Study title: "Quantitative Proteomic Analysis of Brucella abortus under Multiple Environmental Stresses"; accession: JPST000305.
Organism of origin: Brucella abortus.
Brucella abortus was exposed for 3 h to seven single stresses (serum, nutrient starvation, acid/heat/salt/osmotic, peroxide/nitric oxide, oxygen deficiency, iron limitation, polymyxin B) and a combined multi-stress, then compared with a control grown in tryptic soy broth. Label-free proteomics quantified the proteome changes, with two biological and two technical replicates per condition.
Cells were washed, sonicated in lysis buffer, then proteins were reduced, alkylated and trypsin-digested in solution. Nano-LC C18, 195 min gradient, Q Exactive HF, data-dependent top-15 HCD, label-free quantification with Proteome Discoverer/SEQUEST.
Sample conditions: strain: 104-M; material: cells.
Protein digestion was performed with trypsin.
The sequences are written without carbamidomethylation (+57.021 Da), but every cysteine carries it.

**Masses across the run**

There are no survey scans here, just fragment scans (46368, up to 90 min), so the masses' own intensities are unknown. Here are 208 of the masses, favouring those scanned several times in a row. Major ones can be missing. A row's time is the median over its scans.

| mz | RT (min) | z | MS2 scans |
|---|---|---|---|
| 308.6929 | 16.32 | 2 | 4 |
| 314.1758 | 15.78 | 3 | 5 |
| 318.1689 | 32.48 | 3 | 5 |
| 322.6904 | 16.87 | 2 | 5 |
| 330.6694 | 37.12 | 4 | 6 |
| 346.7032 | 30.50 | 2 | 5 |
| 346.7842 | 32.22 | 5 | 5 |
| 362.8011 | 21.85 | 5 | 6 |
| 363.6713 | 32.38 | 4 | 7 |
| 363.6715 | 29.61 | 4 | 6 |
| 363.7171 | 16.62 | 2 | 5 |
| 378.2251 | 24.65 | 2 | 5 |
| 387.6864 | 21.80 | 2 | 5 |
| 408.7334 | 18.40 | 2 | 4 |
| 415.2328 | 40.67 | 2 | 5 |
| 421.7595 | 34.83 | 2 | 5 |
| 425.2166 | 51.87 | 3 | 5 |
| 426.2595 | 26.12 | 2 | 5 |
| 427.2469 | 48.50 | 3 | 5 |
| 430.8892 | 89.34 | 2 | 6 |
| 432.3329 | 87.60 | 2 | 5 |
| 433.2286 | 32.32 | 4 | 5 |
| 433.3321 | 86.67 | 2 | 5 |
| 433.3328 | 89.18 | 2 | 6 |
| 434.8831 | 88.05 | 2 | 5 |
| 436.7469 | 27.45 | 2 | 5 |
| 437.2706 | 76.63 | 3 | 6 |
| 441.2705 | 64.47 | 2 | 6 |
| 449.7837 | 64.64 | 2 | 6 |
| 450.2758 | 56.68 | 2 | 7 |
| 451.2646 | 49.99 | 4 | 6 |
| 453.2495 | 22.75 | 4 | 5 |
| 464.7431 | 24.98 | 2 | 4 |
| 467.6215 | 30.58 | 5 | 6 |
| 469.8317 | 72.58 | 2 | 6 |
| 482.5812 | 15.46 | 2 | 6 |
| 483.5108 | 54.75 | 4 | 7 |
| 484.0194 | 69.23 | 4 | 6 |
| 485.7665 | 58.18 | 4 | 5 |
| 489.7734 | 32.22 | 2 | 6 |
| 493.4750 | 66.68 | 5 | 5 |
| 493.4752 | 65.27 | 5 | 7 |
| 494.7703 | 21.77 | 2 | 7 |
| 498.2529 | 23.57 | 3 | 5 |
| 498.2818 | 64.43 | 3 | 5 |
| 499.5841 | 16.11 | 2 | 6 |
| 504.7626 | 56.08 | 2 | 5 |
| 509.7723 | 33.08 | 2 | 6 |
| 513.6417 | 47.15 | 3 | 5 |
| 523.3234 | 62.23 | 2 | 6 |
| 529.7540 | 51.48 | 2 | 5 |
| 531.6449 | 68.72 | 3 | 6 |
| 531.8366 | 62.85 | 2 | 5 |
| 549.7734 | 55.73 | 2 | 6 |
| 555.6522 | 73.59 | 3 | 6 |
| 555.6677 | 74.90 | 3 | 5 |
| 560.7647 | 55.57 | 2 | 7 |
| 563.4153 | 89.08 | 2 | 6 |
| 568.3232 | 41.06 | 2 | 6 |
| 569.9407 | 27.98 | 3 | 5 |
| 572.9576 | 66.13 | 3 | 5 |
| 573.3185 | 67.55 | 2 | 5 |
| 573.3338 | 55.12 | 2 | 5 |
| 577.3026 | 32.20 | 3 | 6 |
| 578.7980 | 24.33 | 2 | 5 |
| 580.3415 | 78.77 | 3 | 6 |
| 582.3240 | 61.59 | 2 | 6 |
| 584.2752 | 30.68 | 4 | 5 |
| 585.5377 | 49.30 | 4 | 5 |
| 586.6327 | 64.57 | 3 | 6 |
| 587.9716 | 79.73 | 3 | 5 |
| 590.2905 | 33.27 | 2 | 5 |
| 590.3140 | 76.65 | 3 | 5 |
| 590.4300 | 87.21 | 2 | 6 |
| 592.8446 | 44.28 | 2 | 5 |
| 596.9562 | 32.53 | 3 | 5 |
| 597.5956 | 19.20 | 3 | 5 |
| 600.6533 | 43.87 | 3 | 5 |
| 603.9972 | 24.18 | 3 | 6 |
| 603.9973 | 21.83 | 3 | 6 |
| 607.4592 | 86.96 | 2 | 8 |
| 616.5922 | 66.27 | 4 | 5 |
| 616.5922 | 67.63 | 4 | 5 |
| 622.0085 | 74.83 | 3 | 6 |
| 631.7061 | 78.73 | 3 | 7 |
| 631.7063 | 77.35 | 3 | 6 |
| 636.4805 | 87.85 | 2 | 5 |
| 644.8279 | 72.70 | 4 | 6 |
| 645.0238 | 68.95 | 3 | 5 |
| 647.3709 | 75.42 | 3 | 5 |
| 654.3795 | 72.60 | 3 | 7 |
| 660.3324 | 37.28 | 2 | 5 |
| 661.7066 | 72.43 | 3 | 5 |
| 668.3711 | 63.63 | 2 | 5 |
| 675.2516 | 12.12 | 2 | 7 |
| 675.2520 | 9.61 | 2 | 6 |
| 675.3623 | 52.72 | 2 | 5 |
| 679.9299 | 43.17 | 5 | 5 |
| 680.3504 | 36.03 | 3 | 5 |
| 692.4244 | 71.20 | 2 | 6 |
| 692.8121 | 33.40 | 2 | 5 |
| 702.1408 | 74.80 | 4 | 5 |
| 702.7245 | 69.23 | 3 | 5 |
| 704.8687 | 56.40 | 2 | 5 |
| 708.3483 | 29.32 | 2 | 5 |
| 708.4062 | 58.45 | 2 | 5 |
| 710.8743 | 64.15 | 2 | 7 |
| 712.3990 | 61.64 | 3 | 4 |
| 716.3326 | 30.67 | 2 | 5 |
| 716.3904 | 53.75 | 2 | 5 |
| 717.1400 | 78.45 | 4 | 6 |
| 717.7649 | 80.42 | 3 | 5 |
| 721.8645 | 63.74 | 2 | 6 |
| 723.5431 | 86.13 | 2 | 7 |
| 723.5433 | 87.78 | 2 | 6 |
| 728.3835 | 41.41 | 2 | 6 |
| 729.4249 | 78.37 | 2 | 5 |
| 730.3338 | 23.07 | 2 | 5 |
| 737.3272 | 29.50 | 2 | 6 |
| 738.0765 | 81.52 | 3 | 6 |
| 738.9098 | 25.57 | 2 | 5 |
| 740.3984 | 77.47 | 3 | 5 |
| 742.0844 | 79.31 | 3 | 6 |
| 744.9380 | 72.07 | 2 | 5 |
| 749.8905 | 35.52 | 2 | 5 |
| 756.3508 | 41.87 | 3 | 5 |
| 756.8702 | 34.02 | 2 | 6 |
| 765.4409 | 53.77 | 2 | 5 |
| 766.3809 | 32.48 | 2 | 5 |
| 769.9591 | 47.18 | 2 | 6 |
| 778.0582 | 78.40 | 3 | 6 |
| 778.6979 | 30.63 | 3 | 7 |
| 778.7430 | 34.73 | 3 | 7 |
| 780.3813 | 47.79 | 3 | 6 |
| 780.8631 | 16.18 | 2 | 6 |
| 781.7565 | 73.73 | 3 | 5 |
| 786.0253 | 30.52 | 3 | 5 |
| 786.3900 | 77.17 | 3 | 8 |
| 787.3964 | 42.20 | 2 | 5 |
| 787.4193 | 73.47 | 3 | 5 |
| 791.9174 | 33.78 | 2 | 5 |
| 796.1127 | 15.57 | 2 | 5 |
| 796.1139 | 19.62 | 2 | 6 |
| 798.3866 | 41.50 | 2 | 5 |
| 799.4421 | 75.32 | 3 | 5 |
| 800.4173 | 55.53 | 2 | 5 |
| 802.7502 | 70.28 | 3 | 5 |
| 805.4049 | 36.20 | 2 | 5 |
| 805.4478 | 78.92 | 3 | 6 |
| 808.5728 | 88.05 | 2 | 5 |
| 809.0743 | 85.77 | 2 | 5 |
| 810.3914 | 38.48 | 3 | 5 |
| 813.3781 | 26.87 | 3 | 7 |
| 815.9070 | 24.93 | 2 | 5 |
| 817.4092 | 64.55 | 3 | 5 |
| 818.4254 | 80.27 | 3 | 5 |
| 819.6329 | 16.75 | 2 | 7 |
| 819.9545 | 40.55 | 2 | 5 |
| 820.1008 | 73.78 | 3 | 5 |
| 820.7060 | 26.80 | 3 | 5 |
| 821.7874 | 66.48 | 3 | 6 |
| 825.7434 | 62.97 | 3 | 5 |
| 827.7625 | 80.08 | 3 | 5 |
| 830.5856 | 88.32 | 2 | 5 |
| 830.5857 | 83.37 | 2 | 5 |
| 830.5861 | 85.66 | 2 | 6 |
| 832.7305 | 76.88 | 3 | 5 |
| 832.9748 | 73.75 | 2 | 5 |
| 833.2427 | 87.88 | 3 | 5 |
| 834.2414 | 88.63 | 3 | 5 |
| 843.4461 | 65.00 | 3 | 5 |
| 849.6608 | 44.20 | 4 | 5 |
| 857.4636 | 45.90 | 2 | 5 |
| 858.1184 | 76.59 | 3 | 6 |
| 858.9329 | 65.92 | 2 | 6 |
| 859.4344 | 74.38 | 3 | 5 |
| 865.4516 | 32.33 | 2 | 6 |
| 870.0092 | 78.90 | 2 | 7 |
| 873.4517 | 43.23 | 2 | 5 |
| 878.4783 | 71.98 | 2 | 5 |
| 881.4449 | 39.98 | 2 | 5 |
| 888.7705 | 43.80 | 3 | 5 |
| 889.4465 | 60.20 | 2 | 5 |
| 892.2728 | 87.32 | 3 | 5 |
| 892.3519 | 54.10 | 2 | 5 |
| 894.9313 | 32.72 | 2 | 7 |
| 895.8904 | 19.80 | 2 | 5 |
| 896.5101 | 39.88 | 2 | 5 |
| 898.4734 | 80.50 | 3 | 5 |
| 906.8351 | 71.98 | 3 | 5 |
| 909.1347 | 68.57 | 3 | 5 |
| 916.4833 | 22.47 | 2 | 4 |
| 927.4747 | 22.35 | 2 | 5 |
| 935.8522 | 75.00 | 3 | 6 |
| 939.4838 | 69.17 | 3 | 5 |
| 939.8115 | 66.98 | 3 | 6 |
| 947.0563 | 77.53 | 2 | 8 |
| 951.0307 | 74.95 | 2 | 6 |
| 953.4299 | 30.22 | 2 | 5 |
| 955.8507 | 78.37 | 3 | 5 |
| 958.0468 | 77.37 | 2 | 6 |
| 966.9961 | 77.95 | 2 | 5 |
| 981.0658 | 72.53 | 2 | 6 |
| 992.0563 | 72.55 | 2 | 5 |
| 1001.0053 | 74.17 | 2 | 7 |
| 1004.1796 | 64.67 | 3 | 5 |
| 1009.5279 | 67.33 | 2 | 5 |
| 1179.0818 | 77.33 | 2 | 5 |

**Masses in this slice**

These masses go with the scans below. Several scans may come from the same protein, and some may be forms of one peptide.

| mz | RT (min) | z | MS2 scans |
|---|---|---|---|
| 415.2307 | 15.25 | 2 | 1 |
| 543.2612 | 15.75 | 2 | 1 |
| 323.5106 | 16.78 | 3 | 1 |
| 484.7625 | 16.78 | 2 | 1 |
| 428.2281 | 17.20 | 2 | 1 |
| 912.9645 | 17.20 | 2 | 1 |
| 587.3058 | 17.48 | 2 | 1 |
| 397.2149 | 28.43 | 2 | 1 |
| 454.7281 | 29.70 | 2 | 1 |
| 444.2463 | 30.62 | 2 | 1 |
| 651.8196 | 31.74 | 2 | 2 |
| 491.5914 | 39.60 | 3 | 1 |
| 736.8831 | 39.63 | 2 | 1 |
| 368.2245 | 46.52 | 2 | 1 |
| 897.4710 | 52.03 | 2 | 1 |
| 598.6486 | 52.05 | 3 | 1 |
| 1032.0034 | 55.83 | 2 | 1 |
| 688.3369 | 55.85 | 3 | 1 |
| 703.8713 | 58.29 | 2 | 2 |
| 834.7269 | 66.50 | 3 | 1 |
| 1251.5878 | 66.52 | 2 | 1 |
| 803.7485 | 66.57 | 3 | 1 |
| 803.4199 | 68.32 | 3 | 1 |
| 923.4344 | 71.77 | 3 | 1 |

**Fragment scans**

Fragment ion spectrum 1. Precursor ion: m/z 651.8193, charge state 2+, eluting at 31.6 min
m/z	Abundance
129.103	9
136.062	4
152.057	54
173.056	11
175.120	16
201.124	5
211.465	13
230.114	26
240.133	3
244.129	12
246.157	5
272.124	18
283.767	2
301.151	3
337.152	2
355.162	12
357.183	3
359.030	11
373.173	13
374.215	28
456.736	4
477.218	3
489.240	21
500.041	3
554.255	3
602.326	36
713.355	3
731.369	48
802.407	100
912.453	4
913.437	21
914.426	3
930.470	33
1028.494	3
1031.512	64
Candidate peptides:
1. DGVTQAELDQAR, 99%
Protein: Hypothetical protease (BruAb2_0203, Q579N7)
Assignments: b2 at 173.056; y1 at 175.120; VT internal at 201.124; TQ internal at 230.114; a3 at 244.129; y2 at 246.157; b3 at 272.124; TQA internal at 301.151; b4-H2O at 355.162; b4 at 373.173; y3 at 374.215; y8-H2O 2+ at 456.736; y4 at 489.240; b6-H2O at 554.255; y5 at 602.326; y6-H2O at 713.355; y6 at 731.369; y7 at 802.407; y8-H2O at 912.453; y8-NH3 at 913.437; y8 at 930.470; y9 at 1031.512

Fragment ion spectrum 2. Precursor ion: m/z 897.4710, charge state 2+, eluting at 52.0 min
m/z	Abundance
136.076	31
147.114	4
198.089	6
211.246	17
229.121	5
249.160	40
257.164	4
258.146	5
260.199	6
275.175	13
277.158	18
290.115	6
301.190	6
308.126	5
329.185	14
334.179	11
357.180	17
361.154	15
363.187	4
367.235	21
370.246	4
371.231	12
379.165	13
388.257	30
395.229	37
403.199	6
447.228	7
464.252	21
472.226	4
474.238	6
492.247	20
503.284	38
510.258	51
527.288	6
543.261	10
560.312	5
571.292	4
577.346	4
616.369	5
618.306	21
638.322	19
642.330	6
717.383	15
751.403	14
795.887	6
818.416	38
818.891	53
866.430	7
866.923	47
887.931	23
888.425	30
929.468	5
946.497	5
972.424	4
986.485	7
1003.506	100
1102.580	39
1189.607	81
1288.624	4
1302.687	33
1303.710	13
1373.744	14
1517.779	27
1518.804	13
Candidate peptides:
1. IYGSALSVGQTVDDIQK, 99%
Protein: Hypothetical protease (BruAb2_0203, Q579N7)
Assignments: imm(Y) at 136.076; y1 at 147.114; DI internal at 229.121; a2 at 249.160; y2-H2O at 257.164; y2-NH3 at 258.146; y2 at 275.175; b2 at 277.158; YGS-H2O internal at 290.115; YGS internal at 308.126; QTV internal at 329.185; b3 at 334.179; DIQ internal at 357.180; y3-H2O at 370.246; y3-NH3 at 371.231; YGSA internal at 379.165; y3 at 388.257; b4-H2O at 403.199; a5 at 464.252; b5-H2O at 474.238; b5 at 492.247; y4 at 503.284; y5 at 618.306; y6 at 717.383; y7 at 818.416; y8-NH3 at 929.468; y8 at 946.497; y9-NH3 at 986.485; y9 at 1003.506; y10 at 1102.580; y11 at 1189.607; y12 at 1302.687; y13 at 1373.744; y15 at 1517.779

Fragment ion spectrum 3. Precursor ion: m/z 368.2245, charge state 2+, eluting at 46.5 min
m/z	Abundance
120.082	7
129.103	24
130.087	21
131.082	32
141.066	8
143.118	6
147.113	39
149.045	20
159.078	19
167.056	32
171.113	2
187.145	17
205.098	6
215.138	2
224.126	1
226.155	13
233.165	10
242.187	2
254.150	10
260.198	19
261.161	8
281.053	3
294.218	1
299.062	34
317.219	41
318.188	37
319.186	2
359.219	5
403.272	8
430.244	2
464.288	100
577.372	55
Candidate peptides:
1. GTIFGLK, 99%
Protein: Oxygen-dependent coproporphyrinogen-III oxidase (hemF, Q57BW7)
Assignments: imm(F) at 120.082; y1-H2O at 129.103; y1-NH3 at 130.087; a2 at 131.082; b2-H2O at 141.066; GL-CO internal at 143.118; y1 at 147.113; b2 at 159.078; GL internal at 171.113; TI-CO internal at 187.145; FG internal at 205.098; TI internal at 215.138; IF-CO internal at 233.165; y2-H2O at 242.187; b3-H2O at 254.150; y2 at 260.198; IF internal at 261.161; y3 at 317.219; parent-H2O 2+ at 359.219; y4 at 464.288; y5 at 577.372

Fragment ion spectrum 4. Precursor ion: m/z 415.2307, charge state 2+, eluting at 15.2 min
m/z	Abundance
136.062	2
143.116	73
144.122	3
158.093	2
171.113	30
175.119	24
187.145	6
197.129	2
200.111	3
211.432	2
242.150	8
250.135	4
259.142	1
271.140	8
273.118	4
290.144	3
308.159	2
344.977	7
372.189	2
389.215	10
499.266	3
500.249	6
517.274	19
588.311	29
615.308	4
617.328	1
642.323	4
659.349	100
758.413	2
Candidate peptides:
1. AVAAQVDR, 99%
Protein: Hypothetical protease (BruAb2_0203, Q579N7)
Assignments: a2 at 143.116; y1-NH3 at 158.093; b2 at 171.113; y1 at 175.119; b3 at 242.150; y4-H2O 2+ at 250.135; y4 2+ at 259.142; AAQ internal at 271.140; y2-NH3 at 273.118; y2 at 290.144; y3-NH3 at 372.189; y3 at 389.215; y4-H2O at 499.266; y4-NH3 at 500.249; y4 at 517.274; y5 at 588.311; y6-NH3 at 642.323; y6 at 659.349; y7 at 758.413

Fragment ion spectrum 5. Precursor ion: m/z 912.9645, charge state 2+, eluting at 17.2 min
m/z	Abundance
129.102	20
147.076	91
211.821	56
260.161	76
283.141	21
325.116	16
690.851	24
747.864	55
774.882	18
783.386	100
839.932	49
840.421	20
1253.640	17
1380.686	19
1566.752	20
Candidate peptides:
1. KKPNAPANDASASGAGGAIQ, 60%
Protein: Hypothetical protease (BruAb2_0203, Q579N7), if the peptide is right
Assignments: y1 at 147.076; y2 at 260.161; PNA internal at 283.141; b15 2+ at 690.851; b17 2+ at 747.864; b18 2+ at 783.386; b19 2+ at 839.932; b15 at 1380.686

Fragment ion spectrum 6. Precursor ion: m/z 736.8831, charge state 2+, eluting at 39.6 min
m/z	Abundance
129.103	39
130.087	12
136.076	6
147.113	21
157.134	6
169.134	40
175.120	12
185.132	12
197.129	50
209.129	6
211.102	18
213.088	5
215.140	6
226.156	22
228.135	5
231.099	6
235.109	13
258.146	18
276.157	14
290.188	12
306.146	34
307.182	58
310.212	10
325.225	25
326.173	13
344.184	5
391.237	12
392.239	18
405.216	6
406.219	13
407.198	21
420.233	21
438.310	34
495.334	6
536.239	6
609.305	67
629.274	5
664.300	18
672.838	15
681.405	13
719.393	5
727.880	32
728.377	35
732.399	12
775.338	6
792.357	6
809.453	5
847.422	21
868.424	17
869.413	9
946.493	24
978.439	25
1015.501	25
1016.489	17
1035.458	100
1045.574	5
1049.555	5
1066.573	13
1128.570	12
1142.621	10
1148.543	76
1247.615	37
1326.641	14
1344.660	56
Candidate peptides:
1. KPVIGWQQEMEK, 99%
Protein: Hypothetical protease (BruAb2_0203, Q579N7)
Assignments: y1-H2O at 129.103; y1-NH3 at 130.087; y1 at 147.113; PV-CO internal at 169.134; PV internal at 197.129; b2-NH3 at 209.129; b2 at 226.156; y2-H2O at 258.146; y2 at 276.157; PVI internal at 310.212; b3 at 325.225; y3 at 407.198; b4 at 438.310; b5 at 495.334; y4 at 536.239; y5 at 664.300; y11 2+ at 672.838; b6 at 681.405; parent-H2O 2+ at 727.880; parent-NH3 2+ at 728.377; y6-NH3 at 775.338; y6 at 792.357; y7 at 978.439; y8 at 1035.458; b9-NH3 at 1049.555; b9 at 1066.573; y9 at 1148.543; y10 at 1247.615; y11 at 1344.660

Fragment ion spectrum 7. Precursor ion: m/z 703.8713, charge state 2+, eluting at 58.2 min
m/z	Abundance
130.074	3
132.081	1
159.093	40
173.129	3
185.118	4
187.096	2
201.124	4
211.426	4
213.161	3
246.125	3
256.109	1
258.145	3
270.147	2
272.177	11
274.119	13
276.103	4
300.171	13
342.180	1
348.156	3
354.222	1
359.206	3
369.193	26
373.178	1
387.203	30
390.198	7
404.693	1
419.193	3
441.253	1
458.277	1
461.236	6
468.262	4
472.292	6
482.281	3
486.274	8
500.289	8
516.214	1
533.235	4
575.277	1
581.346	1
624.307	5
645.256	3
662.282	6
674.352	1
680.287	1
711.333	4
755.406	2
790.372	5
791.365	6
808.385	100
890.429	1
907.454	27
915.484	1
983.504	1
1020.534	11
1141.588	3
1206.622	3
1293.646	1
Candidate peptides:
1. ISWLVPSYANEK, 99%
Protein: Hypothetical protease (BruAb2_0203, Q579N7)
Assignments: imm(W) at 159.093; a2 at 173.129; b2 at 201.124; LV internal at 213.161; SW-CO internal at 246.125; SW-H2O internal at 256.109; y2-H2O at 258.145; WL-CO internal at 272.177; SW internal at 274.119; WL internal at 300.171; PSY internal at 348.156; a3 at 359.206; b3-H2O at 369.193; y3-NH3 at 373.178; b3 at 387.203; y3 at 390.198; y7 2+ at 404.693; PSYA internal at 419.193; y4 at 461.236; a4 at 472.292; b4-H2O at 482.281; SWLV internal at 486.274; b4 at 500.289; PSYAN internal at 533.235; b5-H2O at 581.346; y5 at 624.307; PSYANE internal at 662.282; y6 at 711.333; y7-H2O at 790.372; y7-NH3 at 791.365; y7 at 808.385; y8-NH3 at 890.429; y8 at 907.454; y9 at 1020.534; y10 at 1206.622; y11 at 1293.646

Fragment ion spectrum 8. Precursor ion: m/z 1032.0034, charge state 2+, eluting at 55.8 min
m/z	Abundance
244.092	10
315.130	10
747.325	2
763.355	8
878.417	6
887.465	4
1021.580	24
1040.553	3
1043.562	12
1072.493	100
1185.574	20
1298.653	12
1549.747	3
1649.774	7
Candidate peptides:
1. DQAVTSYLLPPDTEAESAR, 90%
Protein: Hypothetical protease (BruAb2_0203, Q579N7)
Assignments: b2 at 244.092; b3 at 315.130; b7-H2O at 747.325; y7 at 763.355; b8 at 878.417; y10 at 1072.493; y11 at 1185.574; y12 at 1298.653; y15 at 1649.774

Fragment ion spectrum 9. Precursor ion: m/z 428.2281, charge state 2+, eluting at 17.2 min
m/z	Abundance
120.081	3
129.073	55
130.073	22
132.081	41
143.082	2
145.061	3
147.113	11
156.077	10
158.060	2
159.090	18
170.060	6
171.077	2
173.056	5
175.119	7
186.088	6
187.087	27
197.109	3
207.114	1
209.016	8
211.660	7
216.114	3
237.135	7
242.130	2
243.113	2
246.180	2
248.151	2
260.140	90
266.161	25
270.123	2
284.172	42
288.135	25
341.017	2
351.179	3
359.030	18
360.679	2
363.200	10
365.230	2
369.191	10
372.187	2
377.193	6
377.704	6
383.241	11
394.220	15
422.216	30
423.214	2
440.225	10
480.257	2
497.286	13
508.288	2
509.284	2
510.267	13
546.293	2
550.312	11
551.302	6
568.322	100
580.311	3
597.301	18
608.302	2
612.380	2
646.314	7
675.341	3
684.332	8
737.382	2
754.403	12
Candidate peptides:
1. TWANVHK, 99%
Protein: Hypothetical protease (BruAb2_0203, Q579N7)
Assignments: y1 at 147.113; imm(W) at 159.090; AN internal at 186.088; VH internal at 237.135; a2 at 260.140; y2-H2O at 266.161; b2-H2O at 270.123; y2 at 284.172; b2 at 288.135; NVH internal at 351.179; y3-H2O at 365.230; y6-NH3 2+ at 369.191; y6 2+ at 377.704; y3 at 383.241; ANVH internal at 422.216; y4-NH3 at 480.257; y4 at 497.286; y5 at 568.322; y6-NH3 at 737.382; y6 at 754.403

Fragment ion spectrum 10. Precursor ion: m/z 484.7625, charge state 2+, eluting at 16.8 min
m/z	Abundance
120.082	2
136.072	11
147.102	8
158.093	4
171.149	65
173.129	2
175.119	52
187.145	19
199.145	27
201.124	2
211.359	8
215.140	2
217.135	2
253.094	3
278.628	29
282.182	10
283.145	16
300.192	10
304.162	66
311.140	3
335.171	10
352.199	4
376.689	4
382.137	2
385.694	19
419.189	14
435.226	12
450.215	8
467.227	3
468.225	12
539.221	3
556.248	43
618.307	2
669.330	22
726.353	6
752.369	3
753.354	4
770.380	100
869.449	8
Candidate peptides:
1. VVTLHDER, 99%
Protein: Hypothetical protease (BruAb2_0203, Q579N7)
Assignments: y1-NH3 at 158.093; a2 at 171.149; VT-CO internal at 173.129; y1 at 175.119; TL-CO internal at 187.145; b2 at 199.145; VT internal at 201.124; TL internal at 215.140; HD internal at 253.094; y4 2+ at 278.628; b3-H2O at 282.182; b3 at 300.192; y2 at 304.162; y5 2+ at 335.171; TLH internal at 352.199; y6-H2O 2+ at 376.689; HDE internal at 382.137; y6 2+ at 385.694; y3 at 419.189; y7 2+ at 435.226; TLHD internal at 467.227; y4-NH3 at 539.221; y4 at 556.248; y5 at 669.330; y6-H2O at 752.369; y6-NH3 at 753.354; y6 at 770.380; y7 at 869.449

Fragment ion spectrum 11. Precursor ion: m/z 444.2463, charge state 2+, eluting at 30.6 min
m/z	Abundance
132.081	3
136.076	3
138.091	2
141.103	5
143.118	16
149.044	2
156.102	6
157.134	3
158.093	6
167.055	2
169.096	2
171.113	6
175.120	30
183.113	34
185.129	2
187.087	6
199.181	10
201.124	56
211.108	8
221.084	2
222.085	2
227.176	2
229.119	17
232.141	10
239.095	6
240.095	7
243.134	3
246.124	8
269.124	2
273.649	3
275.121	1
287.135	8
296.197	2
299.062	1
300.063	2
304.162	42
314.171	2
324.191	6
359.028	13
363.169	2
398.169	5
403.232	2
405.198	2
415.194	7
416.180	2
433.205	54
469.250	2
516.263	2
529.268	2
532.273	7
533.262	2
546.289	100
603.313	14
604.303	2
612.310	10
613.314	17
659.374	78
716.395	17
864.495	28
Candidate peptides:
1. EVILEER, 99%
Protein: Hypothetical protease (BruAb2_0203, Q579N7)
Assignments: y1-NH3 at 158.093; y1 at 175.120; IL-CO internal at 199.181; a2 at 201.124; b2-H2O at 211.108; IL internal at 227.176; b2 at 229.119; LE internal at 243.134; y4 2+ at 273.649; y2-NH3 at 287.135; y2 at 304.162; b3-H2O at 324.191; y3-H2O at 415.194; y3-NH3 at 416.180; y3 at 433.205; y4-NH3 at 529.268; y4 at 546.289; y5 at 659.374

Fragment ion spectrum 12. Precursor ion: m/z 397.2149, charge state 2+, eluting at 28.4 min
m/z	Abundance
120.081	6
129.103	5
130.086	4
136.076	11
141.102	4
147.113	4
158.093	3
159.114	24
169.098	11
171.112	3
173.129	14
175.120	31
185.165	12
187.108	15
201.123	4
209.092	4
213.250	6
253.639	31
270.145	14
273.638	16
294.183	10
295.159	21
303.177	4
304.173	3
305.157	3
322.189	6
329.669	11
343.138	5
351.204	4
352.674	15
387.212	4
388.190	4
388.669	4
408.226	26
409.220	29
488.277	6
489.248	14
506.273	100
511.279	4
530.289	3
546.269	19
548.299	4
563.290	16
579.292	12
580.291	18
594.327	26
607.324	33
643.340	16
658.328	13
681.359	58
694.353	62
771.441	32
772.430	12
Candidate peptides:
1. VSTPSFR, 99%
Protein: Hypothetical protease (BruAb2_0203, Q579N7)
Assignments: imm(F) at 120.081; y1-NH3 at 158.093; a2 at 159.114; b2-H2O at 169.098; y1 at 175.120; b2 at 187.108; y4 2+ at 253.639; b3-H2O at 270.145; y5-H2O 2+ at 295.159; y2 at 322.189; y3 at 409.220; y4-NH3 at 489.248; y4 at 506.273; y5 at 607.324; y6 at 694.353
Looks chimeric with: ISSVGGFK [z=2] - y1 at 147.113; b2 at 201.123; y2 at 294.183; y3 at 351.204; y4 at 408.226; y6 at 594.327; y7 at 681.359

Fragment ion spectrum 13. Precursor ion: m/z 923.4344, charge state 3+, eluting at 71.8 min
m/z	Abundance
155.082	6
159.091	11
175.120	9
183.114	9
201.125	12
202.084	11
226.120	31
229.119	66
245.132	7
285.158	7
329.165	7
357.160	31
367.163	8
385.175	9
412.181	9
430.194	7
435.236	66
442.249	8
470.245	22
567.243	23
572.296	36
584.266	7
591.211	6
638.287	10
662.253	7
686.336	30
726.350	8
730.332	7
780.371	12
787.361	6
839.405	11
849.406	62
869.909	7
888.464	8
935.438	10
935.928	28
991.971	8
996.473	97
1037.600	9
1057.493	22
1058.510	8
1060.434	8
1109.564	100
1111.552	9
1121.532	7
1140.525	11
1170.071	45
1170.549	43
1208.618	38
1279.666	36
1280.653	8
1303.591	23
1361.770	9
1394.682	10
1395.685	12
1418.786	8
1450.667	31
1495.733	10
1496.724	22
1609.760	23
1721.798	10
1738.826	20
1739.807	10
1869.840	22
Candidate peptides:
1. IDSNPGAMLMENTDAVLFYNHPYR, 99%
Protein: Hypothetical protease (BruAb2_0203, Q579N7)
Assignments: PG internal at 155.082; y1 at 175.120; a2 at 201.125; SN internal at 202.084; PGA internal at 226.120; b2 at 229.119; ML internal at 245.132; PGAM internal at 357.160; b4-H2O at 412.181; b4 at 430.194; y3 at 435.236; PGAML internal at 470.245; b6-NH3 at 567.243; y4 at 572.296; b6 at 584.266; b7-NH3 at 638.287; y5 at 686.336; y6 at 849.406; y14 2+ at 869.909; y15 2+ at 935.438; y16 2+ at 991.971; y7 at 996.473; y17 2+ at 1057.493; y8 at 1109.564; y19 2+ at 1121.532; y20 2+ at 1170.071; y9 at 1208.618; y10 at 1279.666; y11 at 1394.682; y11 iso1 at 1395.685; y12 at 1495.733; y13 at 1609.760; y14-NH3 at 1721.798; y14 at 1738.826; y15 at 1869.840

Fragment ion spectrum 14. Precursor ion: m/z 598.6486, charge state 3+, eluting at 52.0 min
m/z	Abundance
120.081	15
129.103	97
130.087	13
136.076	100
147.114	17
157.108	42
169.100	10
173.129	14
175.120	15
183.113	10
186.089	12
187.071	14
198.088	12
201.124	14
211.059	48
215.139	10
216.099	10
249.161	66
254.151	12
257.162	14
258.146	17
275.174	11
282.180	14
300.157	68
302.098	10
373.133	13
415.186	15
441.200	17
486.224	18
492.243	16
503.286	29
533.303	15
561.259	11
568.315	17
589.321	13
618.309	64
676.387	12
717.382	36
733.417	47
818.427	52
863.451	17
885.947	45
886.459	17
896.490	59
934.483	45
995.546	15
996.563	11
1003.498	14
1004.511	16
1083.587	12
The same neutral mass as scan 2, in a different charge state and at about the same time. Recurring here: that scan's b5, y1, y2, y4, y5, y6, y7 and y9.
Candidate peptides:
1. IYGSALSVGQTVDDIQK, 99%
Protein: Hypothetical protease (BruAb2_0203, Q579N7)
Assignments: y1-H2O at 129.103; y1-NH3 at 130.087; imm(Y) at 136.076; y1 at 147.114; GSA-H2O internal at 198.088; GSA internal at 216.099; a2 at 249.161; y2-H2O at 257.162; y2-NH3 at 258.146; y2 at 275.174; b5 at 492.243; y4 at 503.286; y5 at 618.309; y6 at 717.382; y7 at 818.427; y9 at 1003.498

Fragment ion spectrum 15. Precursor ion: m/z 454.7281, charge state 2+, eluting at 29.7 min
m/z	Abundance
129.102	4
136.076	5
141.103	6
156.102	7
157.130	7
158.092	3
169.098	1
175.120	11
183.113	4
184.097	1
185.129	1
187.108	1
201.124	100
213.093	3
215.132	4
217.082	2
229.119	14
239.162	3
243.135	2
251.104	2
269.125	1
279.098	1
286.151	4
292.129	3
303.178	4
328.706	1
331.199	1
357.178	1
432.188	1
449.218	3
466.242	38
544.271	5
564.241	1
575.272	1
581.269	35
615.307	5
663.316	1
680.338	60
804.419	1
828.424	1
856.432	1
Candidate peptides:
1. DIVDYQR, 99%
Protein: Oxygen-dependent coproporphyrinogen-III oxidase (hemF, Q57BW7)
Assignments: imm(Y) at 136.076; y1-NH3 at 158.092; y1 at 175.120; a2 at 201.124; b2 at 229.119; DY-CO internal at 251.104; DY internal at 279.098; y2-NH3 at 286.151; YQ internal at 292.129; y2 at 303.178; y3-NH3 at 449.218; y3 at 466.242; y4-NH3 at 564.241; y4 at 581.269; y5-NH3 at 663.316; y5 at 680.338

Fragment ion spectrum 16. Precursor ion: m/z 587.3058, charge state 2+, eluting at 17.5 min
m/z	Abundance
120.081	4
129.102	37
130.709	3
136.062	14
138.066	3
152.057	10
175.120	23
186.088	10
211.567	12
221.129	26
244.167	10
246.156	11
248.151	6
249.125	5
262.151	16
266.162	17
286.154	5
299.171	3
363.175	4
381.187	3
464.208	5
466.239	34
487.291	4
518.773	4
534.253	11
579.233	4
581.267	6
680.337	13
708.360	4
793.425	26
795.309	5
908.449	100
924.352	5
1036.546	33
Relative to scan 15, this peptide measures about 265.16 Da heavier. Shared peaks include that scan's y1, y3, y4 and y5.
Candidate peptides:
1. HKDIVDYQR, 99%
Protein: Oxygen-dependent coproporphyrinogen-III oxidase (hemF, Q57BW7)
Assignments: y1 at 175.120; b2-H2O at 248.151; b2 at 266.162; y2-NH3 at 286.154; b3-H2O at 363.175; b3 at 381.187; y3 at 466.239; y8 2+ at 518.773; y4 at 581.267; y5 at 680.337; b6 at 708.360; y6 at 793.425; y7 at 908.449; y8 at 1036.546

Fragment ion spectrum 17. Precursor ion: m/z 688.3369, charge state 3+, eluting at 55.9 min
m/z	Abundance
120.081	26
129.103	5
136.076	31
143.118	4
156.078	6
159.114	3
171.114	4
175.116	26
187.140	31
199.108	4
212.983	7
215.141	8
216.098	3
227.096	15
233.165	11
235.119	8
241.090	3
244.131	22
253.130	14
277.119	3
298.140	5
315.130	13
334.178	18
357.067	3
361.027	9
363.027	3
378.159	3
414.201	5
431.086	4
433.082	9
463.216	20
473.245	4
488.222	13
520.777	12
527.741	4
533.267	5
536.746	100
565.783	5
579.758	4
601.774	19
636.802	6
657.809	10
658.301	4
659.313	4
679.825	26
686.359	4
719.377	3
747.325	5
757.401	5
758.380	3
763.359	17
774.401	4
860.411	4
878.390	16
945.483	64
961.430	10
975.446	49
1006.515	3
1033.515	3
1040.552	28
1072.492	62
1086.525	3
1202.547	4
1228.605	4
The same neutral mass as scan 8, in a different charge state and at about the same time. The peaks in common include scan 8's b3, y7 and y10.
Candidate peptides:
1. DQAVTSYLLPPDTEAESAR, 90%
Protein: Hypothetical protease (BruAb2_0203, Q579N7)
Assignments: imm(Y) at 136.076; AV-CO internal at 143.118; AV internal at 171.114; y1 at 175.116; a2 at 216.098; b3 at 315.130; b4 at 414.201; y9 2+ at 488.222; y10-H2O 2+ at 527.741; y5 at 533.267; y10 2+ at 536.746; b7-H2O at 747.325; y7 at 763.359; b8-H2O at 860.411; y8 at 878.390; y9 at 975.446; y10 at 1072.492

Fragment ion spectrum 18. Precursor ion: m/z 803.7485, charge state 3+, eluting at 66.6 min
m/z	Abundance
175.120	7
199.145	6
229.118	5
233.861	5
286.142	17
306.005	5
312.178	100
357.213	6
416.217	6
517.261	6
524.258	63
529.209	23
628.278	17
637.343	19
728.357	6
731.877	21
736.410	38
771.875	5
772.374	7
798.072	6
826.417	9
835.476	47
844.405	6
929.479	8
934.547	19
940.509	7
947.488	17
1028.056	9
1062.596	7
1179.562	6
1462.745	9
Candidate peptides:
1. LDGVSNFTLPN[Deamidated]GMQVVVIPDHR, 90%
Protein: Hypothetical protease (BruAb2_0203, Q579N7)
Assignments: y1 at 175.120; VV internal at 199.145; b2 at 229.118; b3 at 286.142; y2 at 312.178; y4 at 524.258; PN[Deamidated]GMQ internal at 529.209; PN[Deamidated]GMQV internal at 628.278; y5 at 637.343; y13 2+ at 731.877; y6 at 736.410; parent-NH3 3+ at 798.072; y7 at 835.476; b9-H2O at 929.479; y8 at 934.547; b9 at 947.488; y9 at 1062.596; y13 at 1462.745

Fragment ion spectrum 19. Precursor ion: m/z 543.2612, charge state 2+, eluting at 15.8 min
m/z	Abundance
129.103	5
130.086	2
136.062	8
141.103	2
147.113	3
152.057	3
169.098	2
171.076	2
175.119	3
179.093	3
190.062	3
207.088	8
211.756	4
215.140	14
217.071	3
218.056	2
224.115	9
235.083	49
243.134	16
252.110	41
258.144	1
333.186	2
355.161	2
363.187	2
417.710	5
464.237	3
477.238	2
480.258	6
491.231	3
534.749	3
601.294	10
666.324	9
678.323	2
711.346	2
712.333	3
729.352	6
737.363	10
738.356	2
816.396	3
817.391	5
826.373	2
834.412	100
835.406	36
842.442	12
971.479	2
Candidate peptides:
1. NHPAGEFSAR, 99%
Protein: Hypothetical protease (BruAb2_0203, Q579N7)
Assignments: PA-CO internal at 141.103; PA internal at 169.098; y1 at 175.119; a2 at 224.115; b2-NH3 at 235.083; b2 at 252.110; y3 at 333.186; PAGE internal at 355.161; y8 2+ at 417.710; y9-H2O 2+ at 477.238; y4 at 480.258; parent-NH3 2+ at 534.749; y6 at 666.324; y7 at 737.363; y8-H2O at 816.396; y8-NH3 at 817.391; y8 at 834.412; y9 at 971.479

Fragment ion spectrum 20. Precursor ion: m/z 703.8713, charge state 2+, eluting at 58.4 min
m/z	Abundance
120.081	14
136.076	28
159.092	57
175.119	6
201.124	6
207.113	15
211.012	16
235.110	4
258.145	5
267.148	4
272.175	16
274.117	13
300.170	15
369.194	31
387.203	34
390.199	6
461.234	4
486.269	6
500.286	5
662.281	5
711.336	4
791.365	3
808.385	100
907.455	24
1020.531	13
The same precursor as scan 7 and at about the same time. Recurring here: scan 7's b3, b4, y3, y4, y6, y7, y8 and y9.
Candidate peptides:
1. ISWLVPSYANEK, 99%
Protein: Hypothetical protease (BruAb2_0203, Q579N7)
Assignments: imm(Y) at 136.076; imm(W) at 159.092; b2 at 201.124; YA-CO internal at 207.113; YA internal at 235.110; y2-H2O at 258.145; WL-CO internal at 272.175; SW internal at 274.117; WL internal at 300.170; b3-H2O at 369.194; b3 at 387.203; y3 at 390.199; y4 at 461.234; SWLV internal at 486.269; b4 at 500.286; PSYANE internal at 662.281; y6 at 711.336; y7-NH3 at 791.365; y7 at 808.385; y8 at 907.455; y9 at 1020.531

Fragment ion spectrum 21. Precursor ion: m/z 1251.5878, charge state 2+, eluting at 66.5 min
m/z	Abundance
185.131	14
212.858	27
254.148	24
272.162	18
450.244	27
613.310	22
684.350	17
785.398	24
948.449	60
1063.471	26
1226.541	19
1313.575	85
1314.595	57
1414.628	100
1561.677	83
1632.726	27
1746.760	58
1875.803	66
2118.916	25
Candidate peptides:
1. IASIGGQENAFTSYDYTAYFQR, 99%
Protein: Hypothetical protease (BruAb2_0203, Q579N7)
Assignments: b2 at 185.131; b3-H2O at 254.148; b3 at 272.162; y3 at 450.244; y4 at 613.310; y5 at 684.350; y6 at 785.398; y7 at 948.449; y8 at 1063.471; y9 at 1226.541; y10 at 1313.575; y11 at 1414.628; y12 at 1561.677; y13 at 1632.726; y14 at 1746.760; y15 at 1875.803

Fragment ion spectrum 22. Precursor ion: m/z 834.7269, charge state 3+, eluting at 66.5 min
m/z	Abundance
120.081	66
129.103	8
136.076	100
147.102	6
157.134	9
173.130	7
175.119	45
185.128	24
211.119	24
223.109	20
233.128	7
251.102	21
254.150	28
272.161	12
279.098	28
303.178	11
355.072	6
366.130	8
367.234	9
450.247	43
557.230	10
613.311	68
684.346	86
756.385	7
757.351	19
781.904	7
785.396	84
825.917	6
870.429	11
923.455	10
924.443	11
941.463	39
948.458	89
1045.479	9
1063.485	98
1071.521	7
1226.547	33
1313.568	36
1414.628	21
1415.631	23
The same neutral mass as scan 21, at another charge and at about the same time. The peaks in common include scan 21's y3, y4, y5, y6, y7, y8, y9 and y11.
Candidate peptides:
1. IASIGGQENAFTSYDYTAYFQR, 99%
Protein: Hypothetical protease (BruAb2_0203, Q579N7)
Assignments: imm(F) at 120.081; imm(Y) at 136.076; a2 at 157.134; y1 at 175.119; b2 at 185.128; SY-CO internal at 223.109; SY internal at 251.102; b3-H2O at 254.150; b3 at 272.161; YD internal at 279.098; y2 at 303.178; SYD internal at 366.130; b4-H2O at 367.234; y3 at 450.247; y4 at 613.311; y5 at 684.346; b8 at 756.385; y6 at 785.396; b9 at 870.429; b10-H2O at 923.455; b10-NH3 at 924.443; b10 at 941.463; y7 at 948.458; y8-H2O at 1045.479; y8 at 1063.485; y9 at 1226.547; y11 at 1414.628; y11 iso1 at 1415.631

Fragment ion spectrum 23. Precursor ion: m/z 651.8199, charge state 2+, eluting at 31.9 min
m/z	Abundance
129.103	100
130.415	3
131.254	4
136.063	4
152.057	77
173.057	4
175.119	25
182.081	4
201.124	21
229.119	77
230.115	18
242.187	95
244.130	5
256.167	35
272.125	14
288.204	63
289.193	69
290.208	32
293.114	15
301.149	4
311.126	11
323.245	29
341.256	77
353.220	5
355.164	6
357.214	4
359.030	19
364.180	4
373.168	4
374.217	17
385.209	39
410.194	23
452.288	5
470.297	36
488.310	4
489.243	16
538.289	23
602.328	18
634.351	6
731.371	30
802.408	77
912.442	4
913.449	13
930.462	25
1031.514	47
Same precursor as scan 1 and at about the same time. Shared peaks include that scan's y1, y3, y4, y5, y6, y7, y8 and y9.
Candidate peptides:
1. DGVTQAELDQAR, 99%
Protein: Hypothetical protease (BruAb2_0203, Q579N7)
Assignments: b2 at 173.057; y1 at 175.119; a3 at 244.130; b3 at 272.125; TQA internal at 301.149; b4-H2O at 355.164; y3 at 374.217; y4 at 489.243; y5 at 602.328; y6 at 731.371; y7 at 802.408; y8-NH3 at 913.449; y8 at 930.462; y9 at 1031.514

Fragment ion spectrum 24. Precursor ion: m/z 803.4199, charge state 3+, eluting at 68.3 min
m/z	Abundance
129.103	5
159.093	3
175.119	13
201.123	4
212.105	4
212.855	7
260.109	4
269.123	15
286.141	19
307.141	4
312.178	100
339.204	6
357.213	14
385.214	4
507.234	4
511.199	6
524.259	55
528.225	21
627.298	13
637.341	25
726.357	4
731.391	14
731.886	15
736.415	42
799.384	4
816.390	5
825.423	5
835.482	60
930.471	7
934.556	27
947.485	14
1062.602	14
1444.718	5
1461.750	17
Compared with scan 18, the neutral mass is about 0.99 Da lighter. Shared peaks include scan 18's y1, y2, y4, y5, y6, y7, y8 and y9. Shifted by that mass, divided by the ion's charge: scan 18's y13 to 1461.750, y13 2+ to 731.391.
Candidate peptides:
1. LDGVSNFTLPNGMQVVVIPDHR, 99%
Protein: Hypothetical protease (BruAb2_0203, Q579N7)
Assignments: y1 at 175.119; a2 at 201.123; PN internal at 212.105; MQ internal at 260.109; PNG internal at 269.123; b3 at 286.141; y2 at 312.178; a4 at 357.213; b4 at 385.214; y4-NH3 at 507.234; y4 at 524.259; PNGMQ internal at 528.225; y5 at 637.341; y13 2+ at 731.391; y13 2+ iso1 at 731.886; y6 at 736.415; b8-H2O at 816.390; y7 at 835.482; b9-NH3 at 930.471; y8 at 934.556; b9 at 947.485; y9 at 1062.602; y13-NH3 at 1444.718; y13 at 1461.750

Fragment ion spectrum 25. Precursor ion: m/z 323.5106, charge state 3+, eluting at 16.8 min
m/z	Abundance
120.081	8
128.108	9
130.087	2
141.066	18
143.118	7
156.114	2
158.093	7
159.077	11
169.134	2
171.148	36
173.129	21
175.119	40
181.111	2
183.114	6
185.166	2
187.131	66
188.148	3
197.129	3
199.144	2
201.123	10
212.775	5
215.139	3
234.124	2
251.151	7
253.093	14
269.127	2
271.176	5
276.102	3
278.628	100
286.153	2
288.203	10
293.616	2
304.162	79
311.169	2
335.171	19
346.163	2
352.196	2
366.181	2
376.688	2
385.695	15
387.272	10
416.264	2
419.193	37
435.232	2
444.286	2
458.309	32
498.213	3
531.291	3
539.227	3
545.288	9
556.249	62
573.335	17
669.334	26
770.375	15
Same neutral mass as scan 10, at another charge and at about the same time. The peaks in common include that scan's y3, y4, y4 2+, y5, y5 2+, y6, y6 2+ and y7 2+.
Candidate peptides:
1. VVTLHDER, 99%
Protein: Hypothetical protease (BruAb2_0203, Q579N7)
Assignments: y1-NH3 at 158.093; a2 at 171.148; VT-CO internal at 173.129; y1 at 175.119; VT-H2O internal at 183.114; TL-H2O internal at 197.129; b2 at 199.144; VT internal at 201.123; TL internal at 215.139; LH internal at 251.151; HD internal at 253.093; y4 2+ at 278.628; y2-H2O at 286.153; y2 at 304.162; y5 2+ at 335.171; TLH internal at 352.196; LHD internal at 366.181; y6-H2O 2+ at 376.688; y6 2+ at 385.695; y3 at 419.193; y7 2+ at 435.232; y4-NH3 at 539.227; y4 at 556.249; y5 at 669.334; y6 at 770.375

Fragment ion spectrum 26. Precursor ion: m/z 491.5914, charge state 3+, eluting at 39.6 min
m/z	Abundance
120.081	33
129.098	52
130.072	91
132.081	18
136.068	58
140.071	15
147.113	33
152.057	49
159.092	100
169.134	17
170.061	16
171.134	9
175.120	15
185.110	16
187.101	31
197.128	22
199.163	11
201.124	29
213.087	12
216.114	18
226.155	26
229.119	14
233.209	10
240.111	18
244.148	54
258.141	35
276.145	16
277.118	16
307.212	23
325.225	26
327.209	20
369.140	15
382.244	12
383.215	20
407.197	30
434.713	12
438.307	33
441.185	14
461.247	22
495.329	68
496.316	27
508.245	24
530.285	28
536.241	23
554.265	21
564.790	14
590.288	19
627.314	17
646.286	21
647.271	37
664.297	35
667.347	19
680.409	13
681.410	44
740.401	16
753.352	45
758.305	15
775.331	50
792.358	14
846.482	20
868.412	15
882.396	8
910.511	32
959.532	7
The same neutral mass as scan 6, in a different charge state and at about the same time. Recurring here: that scan's b4, b5, b6, y1, y3, y4, y5 and y6.
Candidate peptides:
1. KPVIGWQQEMEK, 99%
Protein: Hypothetical protease (BruAb2_0203, Q579N7)
Assignments: y1 at 147.113; imm(W) at 159.092; b2 at 226.155; y2-H2O at 258.141; b3-H2O at 307.212; b3 at 325.225; y3 at 407.197; b4 at 438.307; b5 at 495.329; y4 at 536.241; y5-H2O at 646.286; y5-NH3 at 647.271; y5 at 664.297; b6 at 681.410; y6-NH3 at 775.331; y6 at 792.358

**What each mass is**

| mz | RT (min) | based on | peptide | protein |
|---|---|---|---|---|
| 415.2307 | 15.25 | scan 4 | AVAAQVDR | Hypothetical protease (Q579N7) |
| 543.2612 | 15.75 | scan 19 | NHPAGEFSAR | Hypothetical protease (Q579N7) |
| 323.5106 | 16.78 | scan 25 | VVTLHDER | Hypothetical protease (Q579N7) |
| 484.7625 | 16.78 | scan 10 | VVTLHDER | Hypothetical protease (Q579N7) |
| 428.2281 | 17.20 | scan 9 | TWANVHK | Hypothetical protease (Q579N7) |
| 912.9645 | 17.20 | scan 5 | KKPNAPANDASASGAGGAIQ (uncertain) | Hypothetical protease (Q579N7), if the peptide is right |
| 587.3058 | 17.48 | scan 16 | HKDIVDYQR | hemF |
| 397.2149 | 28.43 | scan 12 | VSTPSFR | Hypothetical protease (Q579N7) |
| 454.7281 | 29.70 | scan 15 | DIVDYQR | hemF |
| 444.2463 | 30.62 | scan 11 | EVILEER | Hypothetical protease (Q579N7) |
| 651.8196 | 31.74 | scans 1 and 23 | DGVTQAELDQAR | Hypothetical protease (Q579N7) |
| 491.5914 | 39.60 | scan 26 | KPVIGWQQEMEK | Hypothetical protease (Q579N7) |
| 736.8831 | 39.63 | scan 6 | KPVIGWQQEMEK | Hypothetical protease (Q579N7) |
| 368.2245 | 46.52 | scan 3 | GTIFGLK | hemF |
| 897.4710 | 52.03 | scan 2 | IYGSALSVGQTVDDIQK | Hypothetical protease (Q579N7) |
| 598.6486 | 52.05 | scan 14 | IYGSALSVGQTVDDIQK | Hypothetical protease (Q579N7) |
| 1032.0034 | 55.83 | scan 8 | DQAVTSYLLPPDTEAESAR | Hypothetical protease (Q579N7) |
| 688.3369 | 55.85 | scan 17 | DQAVTSYLLPPDTEAESAR | Hypothetical protease (Q579N7) |
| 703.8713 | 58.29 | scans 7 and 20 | ISWLVPSYANEK | Hypothetical protease (Q579N7) |
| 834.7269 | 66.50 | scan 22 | IASIGGQENAFTSYDYTAYFQR | Hypothetical protease (Q579N7) |
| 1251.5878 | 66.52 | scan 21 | IASIGGQENAFTSYDYTAYFQR | Hypothetical protease (Q579N7) |
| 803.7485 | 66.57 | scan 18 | LDGVSNFTLPN[Deamidated]GMQVVVIPDHR | Hypothetical protease (Q579N7) |
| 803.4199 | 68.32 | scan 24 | LDGVSNFTLPNGMQVVVIPDHR | Hypothetical protease (Q579N7) |
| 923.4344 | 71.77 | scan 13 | IDSNPGAMLMENTDAVLFYNHPYR | Hypothetical protease (Q579N7) |

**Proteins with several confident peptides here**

- Scans 1, 2, 4, 6, 7, 8, 9, 10, 11, 12, 13, 14, 17, 18, 19, 20, 21, 22, 23, 24, 25 and 26: 14 peptides of Hypothetical protease (BruAb2_0203, Q579N7). These scans cover residues 31-52, 90-121, 153-159, 163-198, 237-243, 263-289, 363-370, 374-385, 405-421 and 445-463 of its 483 residues. Scan 5 may belong here too.
- Scans 3, 15 and 16: 3 peptides of Oxygen-dependent coproporphyrinogen-III oxidase (hemF, Q57BW7). These scans cover residues 178-186 and 278-284 of its 303 residues.